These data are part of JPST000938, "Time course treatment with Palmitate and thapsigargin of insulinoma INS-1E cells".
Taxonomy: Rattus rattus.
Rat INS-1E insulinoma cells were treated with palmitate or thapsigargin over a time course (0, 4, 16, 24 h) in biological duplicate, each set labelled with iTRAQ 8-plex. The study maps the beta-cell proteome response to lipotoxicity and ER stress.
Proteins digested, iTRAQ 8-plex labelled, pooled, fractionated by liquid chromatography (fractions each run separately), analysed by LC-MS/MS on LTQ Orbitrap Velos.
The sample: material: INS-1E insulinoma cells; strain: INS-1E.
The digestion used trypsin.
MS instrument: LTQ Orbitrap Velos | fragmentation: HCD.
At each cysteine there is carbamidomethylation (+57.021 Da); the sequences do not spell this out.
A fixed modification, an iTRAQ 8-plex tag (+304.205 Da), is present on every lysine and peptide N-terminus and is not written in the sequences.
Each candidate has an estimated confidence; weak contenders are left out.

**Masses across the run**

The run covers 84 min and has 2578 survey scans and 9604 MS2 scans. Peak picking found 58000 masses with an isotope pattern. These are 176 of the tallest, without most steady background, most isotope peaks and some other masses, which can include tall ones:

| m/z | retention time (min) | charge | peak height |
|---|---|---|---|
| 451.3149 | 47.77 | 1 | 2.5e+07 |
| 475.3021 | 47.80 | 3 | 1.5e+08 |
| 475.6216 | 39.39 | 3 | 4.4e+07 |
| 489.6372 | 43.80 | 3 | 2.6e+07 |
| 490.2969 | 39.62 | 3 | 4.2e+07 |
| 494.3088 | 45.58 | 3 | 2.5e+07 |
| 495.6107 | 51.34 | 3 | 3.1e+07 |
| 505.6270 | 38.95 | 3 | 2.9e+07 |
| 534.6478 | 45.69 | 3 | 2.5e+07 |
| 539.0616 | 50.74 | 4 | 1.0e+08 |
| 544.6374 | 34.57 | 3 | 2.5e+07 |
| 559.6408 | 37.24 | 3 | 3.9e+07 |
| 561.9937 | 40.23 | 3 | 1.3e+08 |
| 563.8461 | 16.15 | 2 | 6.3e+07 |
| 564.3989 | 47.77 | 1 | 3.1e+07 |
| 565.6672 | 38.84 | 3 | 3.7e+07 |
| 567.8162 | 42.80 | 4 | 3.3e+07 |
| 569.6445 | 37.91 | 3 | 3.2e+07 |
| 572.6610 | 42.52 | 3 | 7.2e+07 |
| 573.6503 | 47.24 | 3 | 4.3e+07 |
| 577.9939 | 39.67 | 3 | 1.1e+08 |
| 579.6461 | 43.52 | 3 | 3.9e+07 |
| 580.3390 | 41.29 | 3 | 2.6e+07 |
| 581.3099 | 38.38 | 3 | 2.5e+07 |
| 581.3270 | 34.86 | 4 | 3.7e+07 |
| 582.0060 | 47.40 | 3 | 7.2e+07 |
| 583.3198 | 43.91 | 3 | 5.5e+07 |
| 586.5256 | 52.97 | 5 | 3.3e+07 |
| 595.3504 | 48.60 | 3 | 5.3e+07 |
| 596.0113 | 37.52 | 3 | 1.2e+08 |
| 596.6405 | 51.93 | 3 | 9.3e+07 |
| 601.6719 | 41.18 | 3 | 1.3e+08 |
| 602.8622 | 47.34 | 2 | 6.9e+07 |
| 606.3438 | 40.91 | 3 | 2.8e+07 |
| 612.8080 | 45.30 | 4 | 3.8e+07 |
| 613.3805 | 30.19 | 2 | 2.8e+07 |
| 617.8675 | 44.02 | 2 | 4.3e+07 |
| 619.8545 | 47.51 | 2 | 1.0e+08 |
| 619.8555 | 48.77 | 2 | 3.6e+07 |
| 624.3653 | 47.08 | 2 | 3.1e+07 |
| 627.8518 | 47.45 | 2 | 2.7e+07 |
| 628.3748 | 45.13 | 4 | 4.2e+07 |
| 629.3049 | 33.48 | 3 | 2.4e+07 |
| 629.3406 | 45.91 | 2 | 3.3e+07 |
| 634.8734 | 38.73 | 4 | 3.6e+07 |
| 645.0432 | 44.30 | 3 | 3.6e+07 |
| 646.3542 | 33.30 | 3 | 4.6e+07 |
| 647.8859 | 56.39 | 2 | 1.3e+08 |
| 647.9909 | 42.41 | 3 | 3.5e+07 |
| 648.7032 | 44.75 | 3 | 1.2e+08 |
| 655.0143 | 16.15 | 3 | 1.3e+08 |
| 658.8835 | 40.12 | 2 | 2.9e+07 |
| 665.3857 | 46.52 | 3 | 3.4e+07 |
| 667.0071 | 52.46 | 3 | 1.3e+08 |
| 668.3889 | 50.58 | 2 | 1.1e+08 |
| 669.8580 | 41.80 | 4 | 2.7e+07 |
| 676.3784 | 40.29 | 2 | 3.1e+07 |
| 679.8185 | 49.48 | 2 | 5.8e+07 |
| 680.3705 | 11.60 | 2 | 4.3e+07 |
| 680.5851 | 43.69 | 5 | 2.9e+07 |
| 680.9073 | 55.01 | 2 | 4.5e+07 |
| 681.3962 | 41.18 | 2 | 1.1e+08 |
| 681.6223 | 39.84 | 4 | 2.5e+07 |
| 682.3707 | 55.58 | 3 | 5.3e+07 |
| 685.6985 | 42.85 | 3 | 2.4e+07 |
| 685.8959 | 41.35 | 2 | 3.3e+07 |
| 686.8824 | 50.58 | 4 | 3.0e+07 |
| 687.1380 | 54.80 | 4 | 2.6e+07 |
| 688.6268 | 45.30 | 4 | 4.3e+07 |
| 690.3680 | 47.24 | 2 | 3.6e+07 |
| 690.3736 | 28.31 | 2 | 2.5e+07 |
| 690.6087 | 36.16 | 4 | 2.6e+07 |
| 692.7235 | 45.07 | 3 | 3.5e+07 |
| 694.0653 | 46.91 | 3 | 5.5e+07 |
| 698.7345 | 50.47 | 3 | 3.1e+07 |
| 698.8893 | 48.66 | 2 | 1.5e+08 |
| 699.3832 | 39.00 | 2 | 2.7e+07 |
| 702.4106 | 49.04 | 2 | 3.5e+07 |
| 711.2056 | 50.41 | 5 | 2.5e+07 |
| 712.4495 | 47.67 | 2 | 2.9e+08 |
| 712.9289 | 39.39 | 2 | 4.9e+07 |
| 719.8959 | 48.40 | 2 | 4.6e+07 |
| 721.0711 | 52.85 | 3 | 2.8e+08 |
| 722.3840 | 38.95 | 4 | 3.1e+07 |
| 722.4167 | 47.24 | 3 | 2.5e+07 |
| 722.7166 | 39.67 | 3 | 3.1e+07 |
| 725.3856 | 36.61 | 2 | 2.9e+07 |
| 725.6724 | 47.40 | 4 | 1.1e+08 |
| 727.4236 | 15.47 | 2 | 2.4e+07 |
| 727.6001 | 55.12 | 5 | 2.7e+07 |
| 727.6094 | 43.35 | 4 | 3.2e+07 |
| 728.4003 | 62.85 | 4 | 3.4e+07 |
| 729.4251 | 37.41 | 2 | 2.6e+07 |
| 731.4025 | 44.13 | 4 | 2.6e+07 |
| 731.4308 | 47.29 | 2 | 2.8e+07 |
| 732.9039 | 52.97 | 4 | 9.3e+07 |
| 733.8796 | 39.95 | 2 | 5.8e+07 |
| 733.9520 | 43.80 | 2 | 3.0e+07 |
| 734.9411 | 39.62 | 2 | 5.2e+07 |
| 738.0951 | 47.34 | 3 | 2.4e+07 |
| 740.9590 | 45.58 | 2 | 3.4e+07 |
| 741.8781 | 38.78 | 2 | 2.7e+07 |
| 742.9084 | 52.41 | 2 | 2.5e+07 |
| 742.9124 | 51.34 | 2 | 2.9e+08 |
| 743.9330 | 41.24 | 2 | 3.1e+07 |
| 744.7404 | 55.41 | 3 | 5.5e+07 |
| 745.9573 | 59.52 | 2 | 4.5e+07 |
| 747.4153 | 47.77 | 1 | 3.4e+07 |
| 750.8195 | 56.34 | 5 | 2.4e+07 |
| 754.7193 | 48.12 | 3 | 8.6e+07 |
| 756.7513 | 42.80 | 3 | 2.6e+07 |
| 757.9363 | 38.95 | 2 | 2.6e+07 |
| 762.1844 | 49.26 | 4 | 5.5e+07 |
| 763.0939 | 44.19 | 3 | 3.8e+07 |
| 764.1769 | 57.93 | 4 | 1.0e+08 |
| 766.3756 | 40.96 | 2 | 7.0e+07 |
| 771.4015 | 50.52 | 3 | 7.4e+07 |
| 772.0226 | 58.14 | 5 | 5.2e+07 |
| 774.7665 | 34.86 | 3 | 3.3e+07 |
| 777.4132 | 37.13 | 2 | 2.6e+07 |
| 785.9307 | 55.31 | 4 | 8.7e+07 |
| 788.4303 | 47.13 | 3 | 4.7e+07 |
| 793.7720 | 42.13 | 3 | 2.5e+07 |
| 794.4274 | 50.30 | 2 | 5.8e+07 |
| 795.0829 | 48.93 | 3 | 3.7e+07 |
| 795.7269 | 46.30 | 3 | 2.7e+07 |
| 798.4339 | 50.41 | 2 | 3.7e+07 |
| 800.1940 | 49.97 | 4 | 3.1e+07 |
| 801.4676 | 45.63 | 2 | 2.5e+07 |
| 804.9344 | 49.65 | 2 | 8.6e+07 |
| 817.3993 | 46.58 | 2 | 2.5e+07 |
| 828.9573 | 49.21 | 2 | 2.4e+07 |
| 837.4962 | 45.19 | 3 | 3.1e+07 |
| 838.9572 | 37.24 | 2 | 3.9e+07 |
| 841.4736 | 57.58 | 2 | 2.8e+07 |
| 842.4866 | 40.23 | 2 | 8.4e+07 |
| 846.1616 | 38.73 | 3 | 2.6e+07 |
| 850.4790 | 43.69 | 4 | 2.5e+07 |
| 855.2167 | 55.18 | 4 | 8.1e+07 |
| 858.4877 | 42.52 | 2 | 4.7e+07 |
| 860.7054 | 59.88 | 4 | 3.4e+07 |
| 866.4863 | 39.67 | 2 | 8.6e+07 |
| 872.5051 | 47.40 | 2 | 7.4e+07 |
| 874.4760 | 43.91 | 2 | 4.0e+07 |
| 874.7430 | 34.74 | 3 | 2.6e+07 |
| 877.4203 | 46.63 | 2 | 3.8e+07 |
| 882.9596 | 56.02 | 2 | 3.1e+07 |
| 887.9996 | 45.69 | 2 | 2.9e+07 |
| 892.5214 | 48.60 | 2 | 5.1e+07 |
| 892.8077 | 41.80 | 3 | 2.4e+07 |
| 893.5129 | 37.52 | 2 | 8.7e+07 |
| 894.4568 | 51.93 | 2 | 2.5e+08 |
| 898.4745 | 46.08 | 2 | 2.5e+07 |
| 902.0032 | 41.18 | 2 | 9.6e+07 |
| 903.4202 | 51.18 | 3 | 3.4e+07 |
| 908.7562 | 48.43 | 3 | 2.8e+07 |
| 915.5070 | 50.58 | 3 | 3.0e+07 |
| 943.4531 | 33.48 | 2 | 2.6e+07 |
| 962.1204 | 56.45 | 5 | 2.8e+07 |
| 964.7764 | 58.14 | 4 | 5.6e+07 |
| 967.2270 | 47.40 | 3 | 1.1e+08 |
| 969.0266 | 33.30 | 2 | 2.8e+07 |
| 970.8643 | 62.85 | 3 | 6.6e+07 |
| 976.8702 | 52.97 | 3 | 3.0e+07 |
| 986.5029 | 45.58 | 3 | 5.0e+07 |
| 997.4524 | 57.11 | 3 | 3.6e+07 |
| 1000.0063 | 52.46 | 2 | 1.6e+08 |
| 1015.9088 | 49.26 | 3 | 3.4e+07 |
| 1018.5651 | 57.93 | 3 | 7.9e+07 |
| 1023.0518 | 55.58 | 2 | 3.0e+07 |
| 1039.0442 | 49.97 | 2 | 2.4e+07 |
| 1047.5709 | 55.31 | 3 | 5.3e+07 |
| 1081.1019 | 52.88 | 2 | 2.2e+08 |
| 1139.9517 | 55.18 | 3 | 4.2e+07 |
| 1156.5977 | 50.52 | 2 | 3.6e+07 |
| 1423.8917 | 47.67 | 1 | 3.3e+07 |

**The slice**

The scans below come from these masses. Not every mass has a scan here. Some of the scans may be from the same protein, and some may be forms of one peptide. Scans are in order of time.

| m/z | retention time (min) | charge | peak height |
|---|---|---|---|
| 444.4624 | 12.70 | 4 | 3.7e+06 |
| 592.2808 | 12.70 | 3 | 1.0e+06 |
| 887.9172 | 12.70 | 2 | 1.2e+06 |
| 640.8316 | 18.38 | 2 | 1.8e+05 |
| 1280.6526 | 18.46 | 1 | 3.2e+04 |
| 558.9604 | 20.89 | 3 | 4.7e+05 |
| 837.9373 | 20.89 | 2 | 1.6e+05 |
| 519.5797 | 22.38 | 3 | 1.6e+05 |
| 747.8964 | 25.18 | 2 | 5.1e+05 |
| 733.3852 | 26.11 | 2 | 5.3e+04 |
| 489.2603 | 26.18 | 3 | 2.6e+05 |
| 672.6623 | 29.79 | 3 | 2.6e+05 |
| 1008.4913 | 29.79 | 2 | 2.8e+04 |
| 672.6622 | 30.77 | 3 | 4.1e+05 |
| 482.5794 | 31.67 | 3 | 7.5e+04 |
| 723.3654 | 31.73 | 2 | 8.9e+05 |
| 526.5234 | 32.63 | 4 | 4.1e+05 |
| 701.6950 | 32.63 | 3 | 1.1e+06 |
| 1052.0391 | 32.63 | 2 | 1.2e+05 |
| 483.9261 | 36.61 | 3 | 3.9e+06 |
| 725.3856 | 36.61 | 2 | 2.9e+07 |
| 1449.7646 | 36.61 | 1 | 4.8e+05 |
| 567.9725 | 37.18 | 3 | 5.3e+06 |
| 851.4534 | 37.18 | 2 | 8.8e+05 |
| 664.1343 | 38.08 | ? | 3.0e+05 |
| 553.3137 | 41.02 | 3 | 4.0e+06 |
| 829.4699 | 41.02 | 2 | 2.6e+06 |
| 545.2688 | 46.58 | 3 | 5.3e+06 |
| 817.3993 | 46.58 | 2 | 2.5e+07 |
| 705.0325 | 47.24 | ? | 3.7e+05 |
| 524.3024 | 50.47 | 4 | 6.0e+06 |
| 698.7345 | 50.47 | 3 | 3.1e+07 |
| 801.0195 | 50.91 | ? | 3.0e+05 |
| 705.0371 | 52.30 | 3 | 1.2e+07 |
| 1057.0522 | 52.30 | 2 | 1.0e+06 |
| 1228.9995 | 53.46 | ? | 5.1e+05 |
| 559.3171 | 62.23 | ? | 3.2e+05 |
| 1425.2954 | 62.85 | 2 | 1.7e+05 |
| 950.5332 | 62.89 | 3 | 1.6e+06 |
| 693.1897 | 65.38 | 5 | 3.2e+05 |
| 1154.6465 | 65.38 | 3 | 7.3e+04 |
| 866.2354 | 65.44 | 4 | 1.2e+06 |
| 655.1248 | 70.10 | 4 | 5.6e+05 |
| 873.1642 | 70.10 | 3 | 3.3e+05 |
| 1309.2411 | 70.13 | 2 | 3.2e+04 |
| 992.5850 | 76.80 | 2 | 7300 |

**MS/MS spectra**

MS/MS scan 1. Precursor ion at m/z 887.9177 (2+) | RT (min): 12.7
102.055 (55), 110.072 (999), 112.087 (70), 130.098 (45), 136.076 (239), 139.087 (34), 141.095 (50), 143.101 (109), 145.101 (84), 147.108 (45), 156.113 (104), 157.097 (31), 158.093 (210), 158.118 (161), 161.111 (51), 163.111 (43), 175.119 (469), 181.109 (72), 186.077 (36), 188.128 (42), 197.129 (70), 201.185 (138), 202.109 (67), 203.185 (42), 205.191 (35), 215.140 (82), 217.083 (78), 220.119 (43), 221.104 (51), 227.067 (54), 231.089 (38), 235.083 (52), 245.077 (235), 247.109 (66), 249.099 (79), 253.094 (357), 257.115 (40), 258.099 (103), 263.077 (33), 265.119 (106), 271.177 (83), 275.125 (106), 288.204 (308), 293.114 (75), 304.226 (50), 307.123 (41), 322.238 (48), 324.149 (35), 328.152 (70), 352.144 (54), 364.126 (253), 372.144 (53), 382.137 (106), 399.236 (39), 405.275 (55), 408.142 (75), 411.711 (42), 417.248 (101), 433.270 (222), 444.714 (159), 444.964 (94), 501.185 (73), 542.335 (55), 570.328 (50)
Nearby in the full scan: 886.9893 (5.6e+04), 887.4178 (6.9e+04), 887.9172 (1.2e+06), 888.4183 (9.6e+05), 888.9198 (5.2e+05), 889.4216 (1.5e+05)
Candidate: QHHDEYEDEIR (firm, 99%)
Ion assignments: 102.06 is imm. E; 110.07 is imm. H; 112.09 is imm. R-NH3; 136.08 is imm. Y; 158.09 is y1-NH3; 175.12 is y1; 217.08 is internal-DE-CO; 227.07 is internal-DE-H2O; 245.08 is internal-DE; 253.09 is internal-HD; 265.12 is internal-EY-CO; 271.18 is y2-NH3; 275.13 is internal-HH; 288.20 is y2; 293.11 is internal-EY; 364.13 is internal-HDE-H2O; 382.14 is internal-HDE; 399.24 is y3-H2O; 405.28 is a1; 408.14 is internal-DEY; 417.25 is y3; 433.27 is b1; 542.34 is a2; 570.33 is b2

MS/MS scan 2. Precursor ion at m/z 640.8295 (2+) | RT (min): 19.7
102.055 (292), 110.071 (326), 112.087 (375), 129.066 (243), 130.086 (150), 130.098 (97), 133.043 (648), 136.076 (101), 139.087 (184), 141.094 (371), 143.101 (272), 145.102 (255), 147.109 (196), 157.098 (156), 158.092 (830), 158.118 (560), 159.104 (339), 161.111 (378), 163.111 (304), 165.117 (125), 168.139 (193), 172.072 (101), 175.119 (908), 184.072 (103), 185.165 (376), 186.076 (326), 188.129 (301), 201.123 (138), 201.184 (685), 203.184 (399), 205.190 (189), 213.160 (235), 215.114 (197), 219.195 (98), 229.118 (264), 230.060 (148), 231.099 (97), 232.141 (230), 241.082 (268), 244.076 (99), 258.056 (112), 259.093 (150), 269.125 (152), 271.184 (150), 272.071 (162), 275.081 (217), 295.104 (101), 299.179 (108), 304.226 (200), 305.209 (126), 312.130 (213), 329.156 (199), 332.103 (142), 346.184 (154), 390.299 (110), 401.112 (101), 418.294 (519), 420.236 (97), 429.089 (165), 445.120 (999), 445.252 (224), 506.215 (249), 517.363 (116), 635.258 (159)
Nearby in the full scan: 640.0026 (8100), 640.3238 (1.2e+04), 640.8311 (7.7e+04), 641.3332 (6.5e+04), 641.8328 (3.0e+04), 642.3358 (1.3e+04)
Candidate: LVEECNGR (good, 95%)
Ion assignments: 102.06 is imm. E; 112.09 is imm. R-NH3; 133.04 is imm. C(cam); 158.09 is y1-NH3; 175.12 is y1; 215.11 is y2-NH3; 232.14 is y2; 305.21 is whole tag; 329.16 is y3-NH3; 332.10 is internal-CNG; 346.18 is y3; 390.30 is a1; 418.29 is b1; 506.22 is y4; 517.36 is b2; 635.26 is y5

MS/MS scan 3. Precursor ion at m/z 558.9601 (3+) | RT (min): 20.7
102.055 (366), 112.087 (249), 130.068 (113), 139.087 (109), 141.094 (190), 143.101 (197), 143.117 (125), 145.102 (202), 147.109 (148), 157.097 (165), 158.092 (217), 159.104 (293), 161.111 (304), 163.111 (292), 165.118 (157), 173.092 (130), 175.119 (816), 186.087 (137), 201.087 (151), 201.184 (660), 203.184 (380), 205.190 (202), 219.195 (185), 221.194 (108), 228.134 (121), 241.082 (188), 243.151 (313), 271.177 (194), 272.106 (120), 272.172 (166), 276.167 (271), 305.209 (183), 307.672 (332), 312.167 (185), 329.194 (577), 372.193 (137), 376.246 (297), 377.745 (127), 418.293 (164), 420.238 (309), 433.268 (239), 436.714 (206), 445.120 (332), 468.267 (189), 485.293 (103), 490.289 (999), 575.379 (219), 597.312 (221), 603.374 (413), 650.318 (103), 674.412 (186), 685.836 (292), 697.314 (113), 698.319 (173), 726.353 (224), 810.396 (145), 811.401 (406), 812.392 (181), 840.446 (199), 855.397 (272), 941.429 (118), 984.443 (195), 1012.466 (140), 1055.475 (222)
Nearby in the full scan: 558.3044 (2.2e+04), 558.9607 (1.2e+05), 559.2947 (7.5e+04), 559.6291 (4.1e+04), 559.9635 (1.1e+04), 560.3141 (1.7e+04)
Candidate: AGGLAEEEERGPR (firm, 99%)
Ion assignments: 102.06 is imm. E; 112.09 is imm. R-NH3; 158.09 is y1-NH3; 173.09 is internal-AE-CO; 175.12 is y1; 201.09 is internal-AE; 228.13 is internal-GGL; 243.15 is y4 2+; 272.17 is y2; 305.21 is whole tag; 307.67 is y5 2+; 312.17 is y3-NH3; 329.19 is y3; 372.19 is y6 2+; 376.25 is b1; 433.27 is b2; 436.71 is y7 2+; 468.27 is y4-NH3; 485.29 is y4; 490.29 is b3; 575.38 is a4; 597.31 is y5-NH3; 603.37 is b4; 650.32 is y12 2+; 674.41 is b5; 726.35 is y6-NH3; 855.40 is y7-NH3; 984.44 is y8-NH3; 1055.48 is y9-NH3

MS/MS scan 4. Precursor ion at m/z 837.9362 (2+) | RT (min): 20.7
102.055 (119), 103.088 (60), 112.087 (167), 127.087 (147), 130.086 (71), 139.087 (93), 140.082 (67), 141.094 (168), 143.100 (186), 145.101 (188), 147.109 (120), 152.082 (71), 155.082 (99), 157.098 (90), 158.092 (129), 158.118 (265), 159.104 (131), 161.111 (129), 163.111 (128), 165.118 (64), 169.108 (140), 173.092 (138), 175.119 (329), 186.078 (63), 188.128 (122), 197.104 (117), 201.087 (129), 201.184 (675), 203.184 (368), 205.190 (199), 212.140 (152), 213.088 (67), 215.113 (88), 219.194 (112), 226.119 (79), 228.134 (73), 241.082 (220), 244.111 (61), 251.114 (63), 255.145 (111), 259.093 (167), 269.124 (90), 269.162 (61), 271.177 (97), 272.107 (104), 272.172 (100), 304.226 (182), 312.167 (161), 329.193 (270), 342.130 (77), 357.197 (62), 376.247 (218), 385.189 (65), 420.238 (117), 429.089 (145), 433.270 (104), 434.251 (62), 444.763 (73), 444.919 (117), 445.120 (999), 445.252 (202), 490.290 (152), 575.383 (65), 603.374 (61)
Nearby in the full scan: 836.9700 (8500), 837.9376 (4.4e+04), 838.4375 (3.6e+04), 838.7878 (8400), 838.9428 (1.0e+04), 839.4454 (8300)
Same neutral mass as scan 3, in a different charge state and at about the same time. The peaks in common include that scan's b1, b2, b3, b4, y1, y2 and y3.
Candidate: AGGLAEEEERGPR (firm, 99%)
Ion assignments: 102.06 is imm. E; 112.09 is imm. R-NH3; 158.09 is y1-NH3; 175.12 is y1; 255.15 is y2-NH3; 272.17 is y2; 312.17 is y3-NH3; 329.19 is y3; 376.25 is b1; 433.27 is b2; 490.29 is b3; 575.38 is a4; 603.37 is b4

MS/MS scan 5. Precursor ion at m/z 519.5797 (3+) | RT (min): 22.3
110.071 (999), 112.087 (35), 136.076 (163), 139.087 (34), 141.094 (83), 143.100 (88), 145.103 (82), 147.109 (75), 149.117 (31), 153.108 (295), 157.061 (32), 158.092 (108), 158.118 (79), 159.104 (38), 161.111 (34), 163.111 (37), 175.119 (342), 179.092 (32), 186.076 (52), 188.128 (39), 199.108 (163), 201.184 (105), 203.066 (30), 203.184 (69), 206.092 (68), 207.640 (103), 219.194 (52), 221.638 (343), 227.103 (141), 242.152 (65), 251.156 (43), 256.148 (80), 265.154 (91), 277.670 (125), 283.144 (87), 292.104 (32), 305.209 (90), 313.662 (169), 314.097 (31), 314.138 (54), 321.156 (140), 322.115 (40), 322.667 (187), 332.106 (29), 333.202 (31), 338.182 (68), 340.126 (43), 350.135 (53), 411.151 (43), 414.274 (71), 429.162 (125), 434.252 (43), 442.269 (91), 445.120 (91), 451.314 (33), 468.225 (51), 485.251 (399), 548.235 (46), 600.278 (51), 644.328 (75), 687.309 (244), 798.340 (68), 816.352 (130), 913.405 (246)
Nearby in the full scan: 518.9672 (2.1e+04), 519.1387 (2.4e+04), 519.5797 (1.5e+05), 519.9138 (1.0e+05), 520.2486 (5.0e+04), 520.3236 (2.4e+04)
Candidate: HSDPESDFYR (firm, 99%)
Ion assignments: 110.07 is imm. H; 112.09 is imm. R-NH3; 136.08 is imm. Y; 158.09 is y1-NH3; 175.12 is y1; 199.11 is internal-PE-CO; 203.07 is internal-SD; 221.64 is b1 2+; 227.10 is internal-PE; 256.15 is b2-H2O 2+; 265.15 is b2 2+; 305.21 is whole tag; 313.66 is b3-H2O 2+; 314.10 is internal-ESD-H2O; 314.14 is internal-PES; 321.16 is y2-NH3; 322.67 is b3 2+; 332.11 is internal-ESD; 338.18 is y2; 350.14 is internal-SDF; 414.27 is a1; 429.16 is internal-SDPE; 442.27 is b1; 468.23 is y3-NH3; 485.25 is y3; 600.28 is y4; 644.33 is b3; 687.31 is y5; 798.34 is y6-H2O; 816.35 is y6; 913.41 is y7

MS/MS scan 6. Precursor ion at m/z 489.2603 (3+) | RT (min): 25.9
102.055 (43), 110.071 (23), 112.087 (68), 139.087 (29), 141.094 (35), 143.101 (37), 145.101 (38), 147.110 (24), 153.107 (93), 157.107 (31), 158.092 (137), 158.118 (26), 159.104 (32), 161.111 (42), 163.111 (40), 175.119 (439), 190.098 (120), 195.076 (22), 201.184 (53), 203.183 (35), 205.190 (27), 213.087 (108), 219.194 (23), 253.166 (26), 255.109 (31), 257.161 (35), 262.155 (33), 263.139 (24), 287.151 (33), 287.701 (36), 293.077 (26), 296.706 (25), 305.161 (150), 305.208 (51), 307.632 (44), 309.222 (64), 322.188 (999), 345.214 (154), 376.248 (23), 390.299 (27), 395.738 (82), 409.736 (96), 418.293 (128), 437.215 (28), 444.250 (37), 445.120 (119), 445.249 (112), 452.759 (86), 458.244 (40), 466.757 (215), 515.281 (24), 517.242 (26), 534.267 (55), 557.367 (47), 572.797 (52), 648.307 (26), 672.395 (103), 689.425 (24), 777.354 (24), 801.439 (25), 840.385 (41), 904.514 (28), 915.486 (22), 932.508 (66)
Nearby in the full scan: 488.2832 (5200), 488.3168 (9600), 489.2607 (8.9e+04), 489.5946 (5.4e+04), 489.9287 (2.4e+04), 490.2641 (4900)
Candidate: LRDENPDFR (firm, 99%)
Ion assignments: 102.06 is imm. E; 112.09 is imm. R-NH3; 157.11 is y1-H2O; 158.09 is y1-NH3; 175.12 is y1; 213.09 is internal-PD; 287.70 is b2 2+; 305.16 is y2-NH3; 305.21 is whole tag; 322.19 is y2; 345.21 is b3 2+; 390.30 is a1; 409.74 is b4 2+; 418.29 is b1; 437.22 is y3; 458.24 is b5-NH3 2+; 466.76 is b5 2+; 515.28 is b6 2+; 517.24 is y4-NH3; 534.27 is y4; 557.37 is b2-NH3; 572.80 is b7 2+; 648.31 is y5; 672.40 is b3-NH3; 689.43 is b3; 777.35 is y6; 801.44 is b4-NH3; 904.51 is a5; 915.49 is b5-NH3; 932.51 is b5

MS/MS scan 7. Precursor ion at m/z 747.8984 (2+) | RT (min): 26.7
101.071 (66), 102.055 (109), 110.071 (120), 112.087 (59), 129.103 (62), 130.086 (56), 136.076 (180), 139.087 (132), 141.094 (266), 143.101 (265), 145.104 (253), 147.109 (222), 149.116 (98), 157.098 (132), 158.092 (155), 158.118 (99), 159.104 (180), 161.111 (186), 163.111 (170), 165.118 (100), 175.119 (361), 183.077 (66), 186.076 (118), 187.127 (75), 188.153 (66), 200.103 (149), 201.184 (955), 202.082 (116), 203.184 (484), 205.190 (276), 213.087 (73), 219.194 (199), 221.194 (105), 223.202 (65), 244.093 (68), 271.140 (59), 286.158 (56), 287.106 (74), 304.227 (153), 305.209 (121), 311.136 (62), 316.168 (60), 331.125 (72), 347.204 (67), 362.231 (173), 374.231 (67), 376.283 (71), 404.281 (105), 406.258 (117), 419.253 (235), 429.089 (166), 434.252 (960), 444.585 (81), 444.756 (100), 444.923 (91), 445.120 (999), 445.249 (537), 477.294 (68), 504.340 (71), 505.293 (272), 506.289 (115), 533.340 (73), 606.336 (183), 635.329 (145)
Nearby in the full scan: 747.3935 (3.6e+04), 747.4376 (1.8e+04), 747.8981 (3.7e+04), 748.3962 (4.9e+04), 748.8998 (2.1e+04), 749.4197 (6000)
Candidate: unassigned

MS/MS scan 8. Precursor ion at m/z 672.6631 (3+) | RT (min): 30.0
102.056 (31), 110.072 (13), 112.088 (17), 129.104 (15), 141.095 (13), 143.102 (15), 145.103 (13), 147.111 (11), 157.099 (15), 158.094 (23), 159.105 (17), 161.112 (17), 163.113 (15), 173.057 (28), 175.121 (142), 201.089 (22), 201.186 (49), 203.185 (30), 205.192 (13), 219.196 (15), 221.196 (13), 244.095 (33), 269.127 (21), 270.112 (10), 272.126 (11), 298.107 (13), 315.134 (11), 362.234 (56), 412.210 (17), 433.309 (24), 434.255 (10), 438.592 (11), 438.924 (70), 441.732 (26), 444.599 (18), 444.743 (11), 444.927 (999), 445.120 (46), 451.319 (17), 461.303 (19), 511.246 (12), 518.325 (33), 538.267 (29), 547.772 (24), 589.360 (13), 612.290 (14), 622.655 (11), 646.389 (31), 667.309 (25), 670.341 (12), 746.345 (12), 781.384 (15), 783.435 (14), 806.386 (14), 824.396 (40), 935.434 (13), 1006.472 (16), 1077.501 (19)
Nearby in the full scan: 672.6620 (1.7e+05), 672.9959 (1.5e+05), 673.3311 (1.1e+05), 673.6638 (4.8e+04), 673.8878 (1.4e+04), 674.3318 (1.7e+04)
Candidate: GVGAGM(+15.99)EAAERESFER (firm, 99%)
Ion assignments: 102.06 is imm. E; 112.09 is imm. R-NH3; 158.09 is y1-NH3; 175.12 is y1; 272.13 is internal-EAA; 362.23 is b1; 412.21 is y6 2+; 433.31 is a2; 461.30 is b2; 518.33 is b3; 538.27 is y4; 547.77 is y9 2+; 589.36 is b4; 612.29 is y10 2+; 646.39 is b5; 667.31 is y5; 806.39 is y6-NH3; 935.43 is y7-NH3; 1006.47 is y8-NH3; 1077.50 is y9-NH3

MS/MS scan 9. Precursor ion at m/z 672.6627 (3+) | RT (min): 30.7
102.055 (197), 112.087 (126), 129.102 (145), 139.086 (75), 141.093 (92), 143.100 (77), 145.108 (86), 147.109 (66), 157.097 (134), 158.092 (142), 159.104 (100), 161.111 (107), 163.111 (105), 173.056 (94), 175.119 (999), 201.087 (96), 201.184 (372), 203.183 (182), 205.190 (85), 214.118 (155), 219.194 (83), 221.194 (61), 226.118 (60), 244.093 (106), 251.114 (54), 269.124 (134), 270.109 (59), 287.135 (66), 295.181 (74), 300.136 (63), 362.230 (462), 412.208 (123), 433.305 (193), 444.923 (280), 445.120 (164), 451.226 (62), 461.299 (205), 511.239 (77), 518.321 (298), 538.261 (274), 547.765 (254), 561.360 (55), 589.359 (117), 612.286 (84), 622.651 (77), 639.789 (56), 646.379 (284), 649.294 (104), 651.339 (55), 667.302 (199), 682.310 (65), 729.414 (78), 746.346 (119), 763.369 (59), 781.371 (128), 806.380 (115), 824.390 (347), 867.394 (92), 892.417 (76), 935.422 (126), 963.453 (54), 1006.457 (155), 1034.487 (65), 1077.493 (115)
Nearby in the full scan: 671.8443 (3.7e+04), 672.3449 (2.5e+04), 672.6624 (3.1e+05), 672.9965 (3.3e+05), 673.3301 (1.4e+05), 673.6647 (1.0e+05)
The same precursor as scan 8. Shared peaks include scan 8's b4, b5, y1, y4, y5, y6 2+, y9 2+ and y10 2+.
Candidate: GVGAGM(+15.99)EAAERESFER (firm, 99%)
Ion assignments: 102.06 is imm. E; 112.09 is imm. R-NH3; 129.10 is internal-VG-CO; 157.10 is internal-VG; 158.09 is y1-NH3; 175.12 is y1; 201.09 is internal-EA; 226.12 is y3 2+; 287.14 is y2-NH3; 362.23 is b1; 412.21 is y6 2+; 433.31 is a2; 451.23 is y3; 461.30 is b2; 518.32 is b3; 538.26 is y4; 547.77 is y9 2+; 561.36 is a4; 589.36 is b4; 612.29 is y10 2+; 646.38 is b5; 649.29 is y5-H2O; 667.30 is y5; 729.41 is b6-CH4SO; 806.38 is y6-NH3; 935.42 is y7-NH3; 1006.46 is y8-NH3; 1077.49 is y9-NH3

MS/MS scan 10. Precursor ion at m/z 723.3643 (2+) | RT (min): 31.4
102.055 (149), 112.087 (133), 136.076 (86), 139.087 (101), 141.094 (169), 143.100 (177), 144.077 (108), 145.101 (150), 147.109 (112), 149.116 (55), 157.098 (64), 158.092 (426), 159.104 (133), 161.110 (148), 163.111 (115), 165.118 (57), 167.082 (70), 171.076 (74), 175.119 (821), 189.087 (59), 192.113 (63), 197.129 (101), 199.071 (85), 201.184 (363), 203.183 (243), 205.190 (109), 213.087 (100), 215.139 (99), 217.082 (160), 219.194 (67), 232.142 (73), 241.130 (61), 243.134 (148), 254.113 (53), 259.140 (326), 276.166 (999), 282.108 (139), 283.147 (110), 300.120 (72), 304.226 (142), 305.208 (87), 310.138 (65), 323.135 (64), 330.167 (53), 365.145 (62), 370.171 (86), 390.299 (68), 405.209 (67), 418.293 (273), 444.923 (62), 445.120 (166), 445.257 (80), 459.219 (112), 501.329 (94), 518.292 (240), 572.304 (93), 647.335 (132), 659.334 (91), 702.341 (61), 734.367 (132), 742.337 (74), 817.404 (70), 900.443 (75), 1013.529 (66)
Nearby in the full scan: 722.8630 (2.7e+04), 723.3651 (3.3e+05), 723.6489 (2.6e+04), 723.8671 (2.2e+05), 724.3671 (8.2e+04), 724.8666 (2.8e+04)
Candidate: LM(+15.99)M(+15.99)SELETR (firm, 99%)
Ion assignments: 102.06 is imm. E; 112.09 is imm. R-NH3; 158.09 is y1-NH3; 175.12 is y1; 259.14 is y2-NH3; 276.17 is y2; 305.21 is whole tag; 330.17 is internal-SEL; 390.30 is a1; 405.21 is y3; 418.29 is b1; 501.33 is b2-CH4SO; 518.29 is y4; 647.34 is y5; 734.37 is y6; 817.40 is y7-CH4SO

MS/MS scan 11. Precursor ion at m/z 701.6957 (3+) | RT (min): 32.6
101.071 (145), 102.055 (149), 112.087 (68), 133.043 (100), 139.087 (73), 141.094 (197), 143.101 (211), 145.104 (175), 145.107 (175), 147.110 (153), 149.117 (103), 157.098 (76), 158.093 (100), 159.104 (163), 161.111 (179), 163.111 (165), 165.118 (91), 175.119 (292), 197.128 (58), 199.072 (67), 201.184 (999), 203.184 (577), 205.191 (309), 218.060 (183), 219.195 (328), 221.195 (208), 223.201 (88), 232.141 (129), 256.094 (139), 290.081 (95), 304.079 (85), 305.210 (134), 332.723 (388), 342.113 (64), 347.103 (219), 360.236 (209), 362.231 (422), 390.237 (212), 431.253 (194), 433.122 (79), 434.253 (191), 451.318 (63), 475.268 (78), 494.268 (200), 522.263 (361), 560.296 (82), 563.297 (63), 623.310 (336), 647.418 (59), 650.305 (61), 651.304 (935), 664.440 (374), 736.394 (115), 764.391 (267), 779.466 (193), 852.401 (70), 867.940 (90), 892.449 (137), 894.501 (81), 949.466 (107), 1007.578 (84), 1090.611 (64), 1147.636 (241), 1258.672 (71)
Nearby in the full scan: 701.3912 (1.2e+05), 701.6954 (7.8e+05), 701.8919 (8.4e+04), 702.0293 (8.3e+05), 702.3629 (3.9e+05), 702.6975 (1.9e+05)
Candidate: GCEIQGM(+15.99)LDDKGR (firm, 99%)
Ion assignments: 101.07 is imm. Q; 102.06 is imm. E; 112.09 is imm. R-NH3; 133.04 is imm. C(cam); 158.09 is y1-NH3; 175.12 is y1; 232.14 is y2; 305.21 is whole tag; 332.72 is y3 2+; 362.23 is b1; 390.24 is y4 2+; 494.27 is a2; 522.26 is b2; 623.31 is a3; 647.42 is y3-NH3; 651.30 is b3; 664.44 is y3; 736.39 is a4; 764.39 is b4; 779.47 is y4; 892.45 is b5; 894.50 is y5; 949.47 is b6; 1007.58 is y6; 1090.61 is y7-CH4SO; 1147.64 is y8-CH4SO

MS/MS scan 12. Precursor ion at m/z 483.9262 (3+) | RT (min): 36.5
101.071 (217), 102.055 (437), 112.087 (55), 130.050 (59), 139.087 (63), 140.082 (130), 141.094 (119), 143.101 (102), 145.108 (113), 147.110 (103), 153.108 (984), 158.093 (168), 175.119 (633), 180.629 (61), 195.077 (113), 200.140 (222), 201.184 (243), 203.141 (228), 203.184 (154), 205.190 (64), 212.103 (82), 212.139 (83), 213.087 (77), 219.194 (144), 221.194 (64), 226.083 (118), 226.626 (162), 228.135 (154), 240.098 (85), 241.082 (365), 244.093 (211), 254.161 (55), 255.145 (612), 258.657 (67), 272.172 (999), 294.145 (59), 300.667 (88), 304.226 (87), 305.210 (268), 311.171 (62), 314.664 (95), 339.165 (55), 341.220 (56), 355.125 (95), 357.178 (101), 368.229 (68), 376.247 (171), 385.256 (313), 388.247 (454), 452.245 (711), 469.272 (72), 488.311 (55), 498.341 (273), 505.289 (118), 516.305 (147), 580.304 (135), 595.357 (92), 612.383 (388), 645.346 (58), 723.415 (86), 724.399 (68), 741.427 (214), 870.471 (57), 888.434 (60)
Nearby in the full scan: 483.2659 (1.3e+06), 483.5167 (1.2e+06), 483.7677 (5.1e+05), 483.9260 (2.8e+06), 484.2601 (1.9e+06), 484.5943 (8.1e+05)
Candidate: M(+15.99)QEENLIPR (firm, 99%)
Ion assignments: 101.07 is imm. Q; 102.06 is imm. E; 112.09 is imm. R-NH3; 158.09 is y1-NH3; 175.12 is y1; 254.16 is y2-H2O; 255.15 is y2-NH3; 272.17 is y2; 305.21 is whole tag; 339.17 is internal-ENL-H2O; 341.22 is internal-NLI; 357.18 is internal-ENL; 368.23 is y3-NH3; 385.26 is y3; 452.25 is b1; 498.34 is y4; 516.31 is b2-CH4SO; 580.30 is b2; 595.36 is y5-NH3; 612.38 is y5; 645.35 is b3-CH4SO; 723.42 is y6-H2O; 724.40 is y6-NH3; 741.43 is y6; 870.47 is y7; 888.43 is b5-CH4SO

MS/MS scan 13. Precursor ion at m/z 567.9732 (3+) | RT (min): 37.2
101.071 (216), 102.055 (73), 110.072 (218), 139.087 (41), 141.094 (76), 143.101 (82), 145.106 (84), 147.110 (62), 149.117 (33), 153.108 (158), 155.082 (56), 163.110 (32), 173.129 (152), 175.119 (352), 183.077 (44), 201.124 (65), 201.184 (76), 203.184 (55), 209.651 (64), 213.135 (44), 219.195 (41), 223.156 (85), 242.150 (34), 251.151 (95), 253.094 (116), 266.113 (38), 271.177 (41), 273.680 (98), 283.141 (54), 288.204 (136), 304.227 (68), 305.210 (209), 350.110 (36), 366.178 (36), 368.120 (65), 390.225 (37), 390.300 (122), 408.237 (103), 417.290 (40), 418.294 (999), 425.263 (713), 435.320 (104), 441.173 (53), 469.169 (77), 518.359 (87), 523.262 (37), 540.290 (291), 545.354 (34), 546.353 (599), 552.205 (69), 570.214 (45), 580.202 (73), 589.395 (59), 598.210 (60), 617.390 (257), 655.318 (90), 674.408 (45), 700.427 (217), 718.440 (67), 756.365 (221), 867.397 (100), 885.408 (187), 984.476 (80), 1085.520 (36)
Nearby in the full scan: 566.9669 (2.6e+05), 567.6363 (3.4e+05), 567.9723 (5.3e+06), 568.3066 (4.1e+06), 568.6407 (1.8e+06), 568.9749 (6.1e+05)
Candidate: LQATVETDDHIR (firm, 99%)
Ion assignments: 101.07 is imm. Q; 102.06 is imm. E; 110.07 is imm. H; 173.13 is internal-TV-CO; 175.12 is y1; 201.12 is internal-TV; 213.14 is y3 2+; 223.16 is internal-HI-CO; 251.15 is internal-HI; 253.09 is internal-DH; 271.18 is y2-NH3; 288.20 is y2; 305.21 is whole tag; 366.18 is internal-DHI; 368.12 is internal-DDH; 390.30 is a1; 408.24 is y3-NH3; 418.29 is b1; 425.26 is y3; 469.17 is internal-TDDH; 518.36 is a2; 523.26 is y4-NH3; 540.29 is y4; 546.35 is b2; 589.40 is a3; 617.39 is b3; 655.32 is y5; 700.43 is b4-H2O; 718.44 is b4; 756.37 is y6; 867.40 is y7-H2O; 885.41 is y7; 984.48 is y8; 1085.52 is y9

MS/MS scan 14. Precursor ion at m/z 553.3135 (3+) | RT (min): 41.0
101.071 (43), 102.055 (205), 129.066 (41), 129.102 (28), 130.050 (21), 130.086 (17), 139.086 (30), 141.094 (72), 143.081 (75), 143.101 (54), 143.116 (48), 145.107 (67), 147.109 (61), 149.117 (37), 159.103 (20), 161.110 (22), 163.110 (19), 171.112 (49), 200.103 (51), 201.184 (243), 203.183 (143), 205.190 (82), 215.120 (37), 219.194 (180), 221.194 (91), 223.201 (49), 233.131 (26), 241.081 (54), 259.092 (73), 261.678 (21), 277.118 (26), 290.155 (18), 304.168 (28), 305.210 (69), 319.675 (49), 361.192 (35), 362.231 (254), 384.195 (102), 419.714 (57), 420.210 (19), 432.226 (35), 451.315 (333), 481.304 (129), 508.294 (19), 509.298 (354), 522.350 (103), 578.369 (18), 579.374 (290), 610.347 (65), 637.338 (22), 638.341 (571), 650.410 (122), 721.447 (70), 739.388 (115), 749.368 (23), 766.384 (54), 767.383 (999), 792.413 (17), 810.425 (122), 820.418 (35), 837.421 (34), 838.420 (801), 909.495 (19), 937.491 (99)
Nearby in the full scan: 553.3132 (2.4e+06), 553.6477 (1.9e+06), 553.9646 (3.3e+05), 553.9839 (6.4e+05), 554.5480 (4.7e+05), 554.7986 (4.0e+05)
Candidate: GFEEAVAAGAK (firm, 99%)
Ion assignments: 101.07 is internal-AG-CO; 102.06 is imm. E; 129.07 is internal-AG; 143.08 is internal-AA; 143.12 is internal-AV-CO; 171.11 is internal-AV; 200.10 is internal-AAG; 241.08 is internal-EE-H2O; 259.09 is internal-EE; 261.68 is y2 2+; 277.12 is internal-FE; 305.21 is whole tag; 362.23 is b1; 451.32 is y1; 481.30 is a2; 509.30 is b2; 522.35 is y2; 579.37 is y3; 610.35 is a3; 638.34 is b3; 650.41 is y4; 721.45 is y5; 739.39 is a4; 749.37 is b4-H2O; 767.38 is b4; 810.43 is a5; 838.42 is b5; 909.50 is a6; 937.49 is b6

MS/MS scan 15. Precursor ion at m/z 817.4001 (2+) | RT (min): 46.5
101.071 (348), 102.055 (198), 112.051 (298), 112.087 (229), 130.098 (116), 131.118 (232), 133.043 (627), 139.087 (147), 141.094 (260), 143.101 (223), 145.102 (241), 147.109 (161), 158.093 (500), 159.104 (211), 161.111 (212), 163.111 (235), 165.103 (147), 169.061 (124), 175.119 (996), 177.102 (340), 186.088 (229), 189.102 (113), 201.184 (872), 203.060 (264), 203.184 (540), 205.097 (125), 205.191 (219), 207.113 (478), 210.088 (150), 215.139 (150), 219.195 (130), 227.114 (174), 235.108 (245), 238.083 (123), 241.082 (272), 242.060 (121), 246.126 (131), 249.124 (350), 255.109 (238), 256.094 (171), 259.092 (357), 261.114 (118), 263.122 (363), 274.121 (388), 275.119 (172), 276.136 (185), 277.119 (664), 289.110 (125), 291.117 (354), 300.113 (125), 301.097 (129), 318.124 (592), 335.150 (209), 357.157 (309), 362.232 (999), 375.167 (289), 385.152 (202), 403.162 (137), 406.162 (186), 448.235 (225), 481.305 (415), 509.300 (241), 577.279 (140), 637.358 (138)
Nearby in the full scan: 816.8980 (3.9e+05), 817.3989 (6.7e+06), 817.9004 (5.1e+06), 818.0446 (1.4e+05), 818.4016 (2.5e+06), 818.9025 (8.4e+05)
Candidate: GFQGSFEELCR (firm, 99%)
Ion assignments: 101.07 is imm. Q; 102.06 is imm. E; 112.09 is imm. R-NH3; 133.04 is imm. C(cam); 158.09 is y1-NH3; 175.12 is y1; 318.12 is y2-NH3; 335.15 is y2; 362.23 is b1; 385.15 is internal-ELC-H2O; 403.16 is internal-ELC; 406.16 is internal-FEE; 448.24 is y3; 481.31 is a2; 509.30 is b2; 577.28 is y4; 637.36 is b3

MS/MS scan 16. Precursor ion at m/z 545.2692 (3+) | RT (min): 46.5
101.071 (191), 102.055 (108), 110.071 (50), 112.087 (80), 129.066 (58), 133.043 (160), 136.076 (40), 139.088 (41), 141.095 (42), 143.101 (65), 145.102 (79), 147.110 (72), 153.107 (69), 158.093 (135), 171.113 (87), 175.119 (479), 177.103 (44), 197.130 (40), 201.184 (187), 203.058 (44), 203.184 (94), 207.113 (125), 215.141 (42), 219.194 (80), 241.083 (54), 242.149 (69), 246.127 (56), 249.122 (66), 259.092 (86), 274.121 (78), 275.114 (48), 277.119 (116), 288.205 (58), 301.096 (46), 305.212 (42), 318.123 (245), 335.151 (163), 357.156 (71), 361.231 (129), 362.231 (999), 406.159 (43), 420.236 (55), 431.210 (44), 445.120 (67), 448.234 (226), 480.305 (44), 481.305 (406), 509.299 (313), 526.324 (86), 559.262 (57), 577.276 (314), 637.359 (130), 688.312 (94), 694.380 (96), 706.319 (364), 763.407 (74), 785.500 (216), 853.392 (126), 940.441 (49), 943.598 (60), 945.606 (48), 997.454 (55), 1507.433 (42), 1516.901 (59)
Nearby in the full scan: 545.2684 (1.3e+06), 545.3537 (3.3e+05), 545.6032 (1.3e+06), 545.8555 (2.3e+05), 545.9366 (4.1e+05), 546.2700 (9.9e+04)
Same neutral mass as scan 15, at another charge and at about the same time. The peaks in common include scan 15's b1, b2, b3, y1, y2, y3 and y4.
Candidate: GFQGSFEELCR (firm, 99%)
Ion assignments: 101.07 is imm. Q; 102.06 is imm. E; 112.09 is imm. R-NH3; 133.04 is imm. C(cam); 158.09 is y1-NH3; 175.12 is y1; 241.08 is internal-EE-H2O; 246.13 is internal-LC-CO; 249.12 is internal-FE-CO; 259.09 is internal-EE; 274.12 is internal-LC; 277.12 is internal-FE; 305.21 is whole tag; 318.12 is y2-NH3; 335.15 is y2; 362.23 is b1; 406.16 is internal-FEE; 431.21 is y3-NH3; 448.23 is y3; 481.31 is a2; 509.30 is b2; 559.26 is y4-H2O; 577.28 is y4; 637.36 is b3; 688.31 is y5-H2O; 694.38 is b4; 706.32 is y5; 763.41 is b5-H2O; 853.39 is y6; 940.44 is y7; 997.45 is y8

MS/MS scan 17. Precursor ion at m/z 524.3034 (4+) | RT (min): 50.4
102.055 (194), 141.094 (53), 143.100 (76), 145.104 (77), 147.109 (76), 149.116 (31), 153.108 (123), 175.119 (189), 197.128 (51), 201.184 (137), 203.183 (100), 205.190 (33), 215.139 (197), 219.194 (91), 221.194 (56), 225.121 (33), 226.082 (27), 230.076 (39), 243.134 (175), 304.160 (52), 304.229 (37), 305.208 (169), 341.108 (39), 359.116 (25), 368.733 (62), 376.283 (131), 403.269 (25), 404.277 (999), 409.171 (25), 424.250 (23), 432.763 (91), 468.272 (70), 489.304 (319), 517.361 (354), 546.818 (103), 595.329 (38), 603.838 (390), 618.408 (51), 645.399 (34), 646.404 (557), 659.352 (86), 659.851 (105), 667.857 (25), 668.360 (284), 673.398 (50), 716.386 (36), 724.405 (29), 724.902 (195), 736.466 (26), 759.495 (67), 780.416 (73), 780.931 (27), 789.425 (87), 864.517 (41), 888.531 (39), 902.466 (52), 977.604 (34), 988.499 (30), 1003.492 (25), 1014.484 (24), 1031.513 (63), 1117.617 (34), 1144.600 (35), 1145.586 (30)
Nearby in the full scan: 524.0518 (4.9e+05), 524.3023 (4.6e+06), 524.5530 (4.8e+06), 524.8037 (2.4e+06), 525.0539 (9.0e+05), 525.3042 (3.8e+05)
Candidate: VLELENDLQKER (firm, 99%)
Ion assignments: 102.06 is imm. E; 175.12 is y1; 215.14 is internal-LE-CO; 225.12 is internal-LE-H2O; 230.08 is internal-ND; 243.13 is internal-LE; 304.16 is y2; 305.21 is whole tag; 341.11 is internal-END-H2O; 359.12 is internal-END; 368.73 is y3 2+; 376.28 is a1; 404.28 is b1; 424.25 is y4-NH3 2+; 432.76 is y4 2+; 489.30 is y5 2+; 517.36 is b2; 546.82 is y6 2+; 595.33 is y7-NH3 2+; 603.84 is y7 2+; 618.41 is a3; 646.40 is b3; 659.35 is y8-H2O 2+; 659.85 is y8-NH3 2+; 668.36 is y8 2+; 716.39 is y9-NH3 2+; 724.90 is y9 2+; 736.47 is y3; 759.50 is b4; 780.42 is y10-H2O 2+; 780.93 is y10-H2O 2+ isotope; 789.43 is y10 2+; 864.52 is y4; 888.53 is b5; 977.60 is y5

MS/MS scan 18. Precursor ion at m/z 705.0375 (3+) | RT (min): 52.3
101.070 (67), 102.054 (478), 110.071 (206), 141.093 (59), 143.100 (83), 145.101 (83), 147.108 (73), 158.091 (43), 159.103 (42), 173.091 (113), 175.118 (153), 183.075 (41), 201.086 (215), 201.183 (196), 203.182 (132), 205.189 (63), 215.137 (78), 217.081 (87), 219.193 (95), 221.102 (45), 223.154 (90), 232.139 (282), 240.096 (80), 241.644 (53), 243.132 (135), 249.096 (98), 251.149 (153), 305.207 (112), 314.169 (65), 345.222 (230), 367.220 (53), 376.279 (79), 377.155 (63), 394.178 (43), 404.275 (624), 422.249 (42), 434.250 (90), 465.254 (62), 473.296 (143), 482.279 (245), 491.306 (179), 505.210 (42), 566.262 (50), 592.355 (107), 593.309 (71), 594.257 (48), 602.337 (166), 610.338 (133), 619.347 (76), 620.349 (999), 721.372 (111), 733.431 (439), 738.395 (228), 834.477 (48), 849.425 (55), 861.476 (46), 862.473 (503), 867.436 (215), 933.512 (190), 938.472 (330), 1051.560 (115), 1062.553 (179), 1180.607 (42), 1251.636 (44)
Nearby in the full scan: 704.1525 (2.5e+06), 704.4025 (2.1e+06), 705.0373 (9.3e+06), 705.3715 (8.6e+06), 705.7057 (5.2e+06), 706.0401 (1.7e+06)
Candidate: VSELEAELAEQQHLGR (good, 90%)
Ion assignments: 101.07 is imm. Q; 102.05 is imm. E; 110.07 is imm. H; 158.09 is y1-NH3; 173.09 is internal-EA-CO; 175.12 is y1; 183.08 is internal-EA-H2O; 201.09 is internal-EA; 215.14 is internal-EL-CO; 217.08 is internal-SE; 223.15 is internal-HL-CO; 232.14 is y2; 241.64 is y4 2+; 243.13 is internal-EL; 251.15 is internal-HL; 305.21 is whole tag; 314.17 is internal-LEA; 345.22 is y3; 376.28 is a1; 394.18 is internal-QQH; 404.28 is b1; 465.25 is y4-NH3; 473.30 is b2-H2O; 482.28 is y4; 491.31 is b2; 592.36 is a3; 593.31 is y5-NH3; 602.34 is b3-H2O; 610.34 is y5; 620.35 is b3; 721.37 is y6-NH3; 733.43 is b4; 738.40 is y6; 834.48 is a5; 849.43 is y7-H2O; 862.47 is b5; 867.44 is y7; 933.51 is b6; 938.47 is y8; 1051.56 is y9; 1062.55 is b7; 1180.61 is y10; 1251.64 is y11

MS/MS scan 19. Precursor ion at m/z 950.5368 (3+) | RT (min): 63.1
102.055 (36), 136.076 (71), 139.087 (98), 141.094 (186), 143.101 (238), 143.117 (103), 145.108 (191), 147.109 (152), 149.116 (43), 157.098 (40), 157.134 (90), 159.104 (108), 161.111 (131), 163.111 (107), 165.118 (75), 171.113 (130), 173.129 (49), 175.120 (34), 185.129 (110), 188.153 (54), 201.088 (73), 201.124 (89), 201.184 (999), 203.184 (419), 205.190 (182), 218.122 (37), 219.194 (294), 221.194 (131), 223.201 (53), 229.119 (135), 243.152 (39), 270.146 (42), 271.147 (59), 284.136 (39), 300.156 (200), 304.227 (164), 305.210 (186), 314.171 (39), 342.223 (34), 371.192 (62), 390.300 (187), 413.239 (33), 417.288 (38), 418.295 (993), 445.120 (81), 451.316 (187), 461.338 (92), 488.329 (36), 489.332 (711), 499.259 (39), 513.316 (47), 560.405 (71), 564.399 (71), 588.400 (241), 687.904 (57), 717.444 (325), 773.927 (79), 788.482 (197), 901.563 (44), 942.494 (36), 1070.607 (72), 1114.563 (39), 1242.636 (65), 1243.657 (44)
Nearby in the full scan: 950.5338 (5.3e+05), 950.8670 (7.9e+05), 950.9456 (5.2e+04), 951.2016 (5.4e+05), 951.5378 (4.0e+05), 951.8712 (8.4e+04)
Candidate: LAVEALSSLDGDLSGRYYALK (firm, 99%)
Ion assignments: 102.06 is imm. E; 136.08 is imm. Y; 300.16 is internal-AVE; 305.21 is whole tag; 314.17 is internal-EAL; 371.19 is internal-AVEA; 390.30 is a1; 413.24 is internal-VEAL; 418.30 is b1; 451.32 is y1; 461.34 is a2; 489.33 is b2; 560.41 is a3; 564.40 is y2; 588.40 is b3; 687.90 is y9 2+; 717.44 is b4; 773.93 is y11 2+; 788.48 is b5; 901.56 is b6

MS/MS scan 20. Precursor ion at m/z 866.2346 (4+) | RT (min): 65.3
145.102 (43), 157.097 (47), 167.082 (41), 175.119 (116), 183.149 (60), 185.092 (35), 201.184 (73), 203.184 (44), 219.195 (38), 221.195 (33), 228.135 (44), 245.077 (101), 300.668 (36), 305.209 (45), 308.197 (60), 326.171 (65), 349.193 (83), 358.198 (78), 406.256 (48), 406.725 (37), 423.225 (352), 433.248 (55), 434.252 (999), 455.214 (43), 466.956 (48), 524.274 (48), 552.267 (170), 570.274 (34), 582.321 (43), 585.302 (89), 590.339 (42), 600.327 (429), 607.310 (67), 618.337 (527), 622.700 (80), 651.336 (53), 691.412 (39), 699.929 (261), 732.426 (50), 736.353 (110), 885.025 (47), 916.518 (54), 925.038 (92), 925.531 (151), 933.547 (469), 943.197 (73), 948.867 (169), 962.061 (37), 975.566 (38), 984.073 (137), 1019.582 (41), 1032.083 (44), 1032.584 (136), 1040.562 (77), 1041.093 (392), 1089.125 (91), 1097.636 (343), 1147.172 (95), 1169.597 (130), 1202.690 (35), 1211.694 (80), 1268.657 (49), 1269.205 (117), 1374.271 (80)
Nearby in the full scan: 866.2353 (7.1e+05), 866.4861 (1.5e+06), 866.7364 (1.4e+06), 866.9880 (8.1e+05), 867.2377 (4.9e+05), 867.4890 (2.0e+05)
Candidate: EPSPPIDEVINTPGVVDRFVEFLKR (firm, 99%)
Ion assignments: 157.10 is internal-GV; 167.08 is internal-PS-H2O; 175.12 is y1; 185.09 is internal-PS; 228.14 is internal-IN; 245.08 is internal-DE; 305.21 is whole tag; 308.20 is internal-PPI; 326.17 is internal-PID; 406.26 is a1; 423.23 is internal-PPID; 434.25 is b1; 455.21 is internal-PIDE; 466.96 is y8 3+; 552.27 is internal-PPIDE; 600.33 is b3-H2O; 607.31 is internal-PSPPID; 618.34 is b3; 622.70 is y13 3+; 651.34 is internal-PPIDEV; 691.41 is y8-NH3 2+; 699.93 is y8 2+; 885.03 is y12 2+; 916.52 is y21 3+; 925.04 is y13-NH3 2+; 925.53 is b6; 933.55 is y13 2+; 948.87 is y22 3+; 975.57 is y14-NH3 2+; 984.07 is y14 2+; 1032.08 is y15-H2O 2+; 1032.58 is y15-NH3 2+; 1040.56 is b7; 1041.09 is y15 2+; 1089.13 is y16-NH3 2+; 1097.64 is y16 2+; 1147.17 is y17 2+; 1169.60 is b8; 1202.69 is y18-H2O 2+; 1211.69 is y18 2+; 1268.66 is b9; 1269.21 is y19 2+; 1374.27 is y21 2+

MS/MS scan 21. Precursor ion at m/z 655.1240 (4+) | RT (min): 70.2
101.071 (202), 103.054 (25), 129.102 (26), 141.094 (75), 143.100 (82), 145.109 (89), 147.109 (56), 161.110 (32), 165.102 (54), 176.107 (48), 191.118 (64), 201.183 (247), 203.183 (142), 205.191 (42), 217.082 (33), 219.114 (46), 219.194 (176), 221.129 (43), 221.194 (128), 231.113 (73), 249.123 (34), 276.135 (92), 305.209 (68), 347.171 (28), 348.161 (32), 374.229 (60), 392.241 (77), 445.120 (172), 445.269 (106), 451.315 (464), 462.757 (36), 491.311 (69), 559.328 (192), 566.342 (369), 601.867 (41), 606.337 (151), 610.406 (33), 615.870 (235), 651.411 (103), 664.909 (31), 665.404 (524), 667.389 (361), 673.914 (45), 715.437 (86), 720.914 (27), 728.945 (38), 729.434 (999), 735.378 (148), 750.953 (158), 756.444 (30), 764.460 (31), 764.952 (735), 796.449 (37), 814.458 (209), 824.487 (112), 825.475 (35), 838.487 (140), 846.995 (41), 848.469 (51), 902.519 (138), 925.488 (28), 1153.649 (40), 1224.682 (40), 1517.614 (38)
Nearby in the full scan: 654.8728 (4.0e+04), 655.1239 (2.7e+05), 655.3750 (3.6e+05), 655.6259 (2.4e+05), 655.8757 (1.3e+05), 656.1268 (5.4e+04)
Candidate: SVDEILRLVQAFQFTDK (firm, 99%)
Ion assignments: 101.07 is imm. Q; 191.12 is internal-AF-CO; 217.08 is internal-TD; 219.11 is internal-AF; 221.13 is internal-FT-CO; 231.11 is internal-FT-H2O; 249.12 is internal-FT; 276.14 is internal-FQ; 305.21 is whole tag; 347.17 is internal-QAF; 392.24 is b1; 451.32 is y1; 462.76 is y5-H2O 2+; 491.31 is b2; 559.33 is b7 2+; 566.34 is y2; 606.34 is b3; 615.87 is b8 2+; 665.40 is b9 2+; 667.39 is y3; 720.91 is b10-NH3 2+; 729.43 is b10 2+; 735.38 is b4; 756.44 is b11-NH3 2+; 764.95 is b11 2+; 796.45 is y4-H2O; 814.46 is y4; 838.49 is b12 2+; 848.47 is b5; 902.52 is b13 2+; 925.49 is y5-NH3

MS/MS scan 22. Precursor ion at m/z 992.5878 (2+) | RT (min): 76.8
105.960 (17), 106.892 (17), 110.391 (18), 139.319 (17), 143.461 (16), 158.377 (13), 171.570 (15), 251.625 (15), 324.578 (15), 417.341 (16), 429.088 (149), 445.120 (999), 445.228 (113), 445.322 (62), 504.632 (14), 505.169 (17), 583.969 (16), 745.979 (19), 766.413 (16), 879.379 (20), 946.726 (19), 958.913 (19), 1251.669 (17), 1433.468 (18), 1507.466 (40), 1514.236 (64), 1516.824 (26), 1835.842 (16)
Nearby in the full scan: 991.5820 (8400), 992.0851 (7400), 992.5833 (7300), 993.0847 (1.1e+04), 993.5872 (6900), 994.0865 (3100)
Candidate: no peptide assigned

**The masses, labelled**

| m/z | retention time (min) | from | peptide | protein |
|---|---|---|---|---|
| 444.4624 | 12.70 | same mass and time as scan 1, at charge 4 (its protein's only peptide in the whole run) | QHHDEYEDEIR | Cpd (rests on one peptide) |
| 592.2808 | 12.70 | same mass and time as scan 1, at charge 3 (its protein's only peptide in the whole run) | QHHDEYEDEIR | Cpd (rests on one peptide) |
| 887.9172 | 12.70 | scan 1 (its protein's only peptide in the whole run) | QHHDEYEDEIR | Cpd (rests on one peptide) |
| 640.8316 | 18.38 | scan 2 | LVEECNGR | Abhd16a |
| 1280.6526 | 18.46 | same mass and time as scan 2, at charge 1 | LVEECNGR | Abhd16a |
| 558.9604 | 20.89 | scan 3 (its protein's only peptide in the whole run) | AGGLAEEEERGPR | Rfx5 (rests on one peptide) |
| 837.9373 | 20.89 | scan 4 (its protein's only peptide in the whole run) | AGGLAEEEERGPR | Rfx5 (rests on one peptide) |
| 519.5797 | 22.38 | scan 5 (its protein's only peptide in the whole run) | HSDPESDFYR | Supt7l (rests on one peptide) |
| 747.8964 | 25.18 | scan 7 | not assigned | - |
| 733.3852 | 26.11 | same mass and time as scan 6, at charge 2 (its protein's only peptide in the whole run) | LRDENPDFR | Far1 (rests on one peptide) |
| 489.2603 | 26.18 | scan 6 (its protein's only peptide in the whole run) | LRDENPDFR | Far1 (rests on one peptide) |
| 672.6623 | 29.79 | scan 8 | GVGAGM(+15.99)EAAERESFER | Hip1 |
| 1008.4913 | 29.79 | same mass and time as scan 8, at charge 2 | GVGAGM(+15.99)EAAERESFER | Hip1 |
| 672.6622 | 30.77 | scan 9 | GVGAGM(+15.99)EAAERESFER | Hip1 |
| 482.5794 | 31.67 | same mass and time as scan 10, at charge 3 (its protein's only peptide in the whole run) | LM(+15.99)M(+15.99)SELETR | Ak4 (rests on one peptide) |
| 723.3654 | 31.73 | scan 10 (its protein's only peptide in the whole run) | LM(+15.99)M(+15.99)SELETR | Ak4 (rests on one peptide) |
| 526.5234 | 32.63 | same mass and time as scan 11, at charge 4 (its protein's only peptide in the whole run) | GCEIQGM(+15.99)LDDKGR | Aqr (rests on one peptide) |
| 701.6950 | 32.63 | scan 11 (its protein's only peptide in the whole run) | GCEIQGM(+15.99)LDDKGR | Aqr (rests on one peptide) |
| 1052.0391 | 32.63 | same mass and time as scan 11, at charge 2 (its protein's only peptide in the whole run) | GCEIQGM(+15.99)LDDKGR | Aqr (rests on one peptide) |
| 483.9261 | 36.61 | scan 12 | M(+15.99)QEENLIPR | Lrpprc |
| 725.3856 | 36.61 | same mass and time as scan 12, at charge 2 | M(+15.99)QEENLIPR | Lrpprc |
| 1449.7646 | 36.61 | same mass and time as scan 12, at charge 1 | M(+15.99)QEENLIPR | Lrpprc |
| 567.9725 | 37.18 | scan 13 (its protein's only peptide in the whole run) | LQATVETDDHIR | Lrba (rests on one peptide) |
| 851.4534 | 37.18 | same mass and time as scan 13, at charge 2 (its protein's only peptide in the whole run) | LQATVETDDHIR | Lrba (rests on one peptide) |
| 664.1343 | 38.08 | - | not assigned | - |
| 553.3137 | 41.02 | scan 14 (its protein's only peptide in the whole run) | GFEEAVAAGAK | Hmgcl (rests on one peptide) |
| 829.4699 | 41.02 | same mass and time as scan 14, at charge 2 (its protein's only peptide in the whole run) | GFEEAVAAGAK | Hmgcl (rests on one peptide) |
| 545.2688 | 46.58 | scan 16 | GFQGSFEELCR | Acsl1 |
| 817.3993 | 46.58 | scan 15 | GFQGSFEELCR | Acsl1 |
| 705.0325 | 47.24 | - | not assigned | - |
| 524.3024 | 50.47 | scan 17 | VLELENDLQKER | Hip1 |
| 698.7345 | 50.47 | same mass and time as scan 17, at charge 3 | VLELENDLQKER | Hip1 |
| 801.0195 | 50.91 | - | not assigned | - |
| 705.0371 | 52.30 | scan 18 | VSELEAELAEQQHLGR | Hip1 |
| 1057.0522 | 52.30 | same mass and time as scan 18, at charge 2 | VSELEAELAEQQHLGR | Hip1 |
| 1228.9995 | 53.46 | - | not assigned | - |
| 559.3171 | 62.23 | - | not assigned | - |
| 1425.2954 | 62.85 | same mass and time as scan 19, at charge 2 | LAVEALSSLDGDLSGRYYALK | Ckb |
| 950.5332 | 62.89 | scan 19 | LAVEALSSLDGDLSGRYYALK | Ckb |
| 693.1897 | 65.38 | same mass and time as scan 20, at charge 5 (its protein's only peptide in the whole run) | EPSPPIDEVINTPGVVDRFVEFLKR | Kpna6 (rests on one peptide) |
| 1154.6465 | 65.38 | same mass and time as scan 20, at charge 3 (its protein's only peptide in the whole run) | EPSPPIDEVINTPGVVDRFVEFLKR | Kpna6 (rests on one peptide) |
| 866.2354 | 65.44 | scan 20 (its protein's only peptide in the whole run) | EPSPPIDEVINTPGVVDRFVEFLKR | Kpna6 (rests on one peptide) |
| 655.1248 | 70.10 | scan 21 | SVDEILRLVQAFQFTDK | Prdx1 |
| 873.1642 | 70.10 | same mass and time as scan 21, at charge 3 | SVDEILRLVQAFQFTDK | Prdx1 |
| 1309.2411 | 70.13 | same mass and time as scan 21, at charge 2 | SVDEILRLVQAFQFTDK | Prdx1 |
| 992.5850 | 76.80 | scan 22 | not assigned | - |

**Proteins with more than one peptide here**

- Scans 8, 9, 17 and 18: 3 peptides of Huntingtin interacting protein 1 (Hip1, A0A8I6GA90, Rattus norvegicus). These scans cover residues 23-38, 409-424 and 988-999 of its 1038 residues.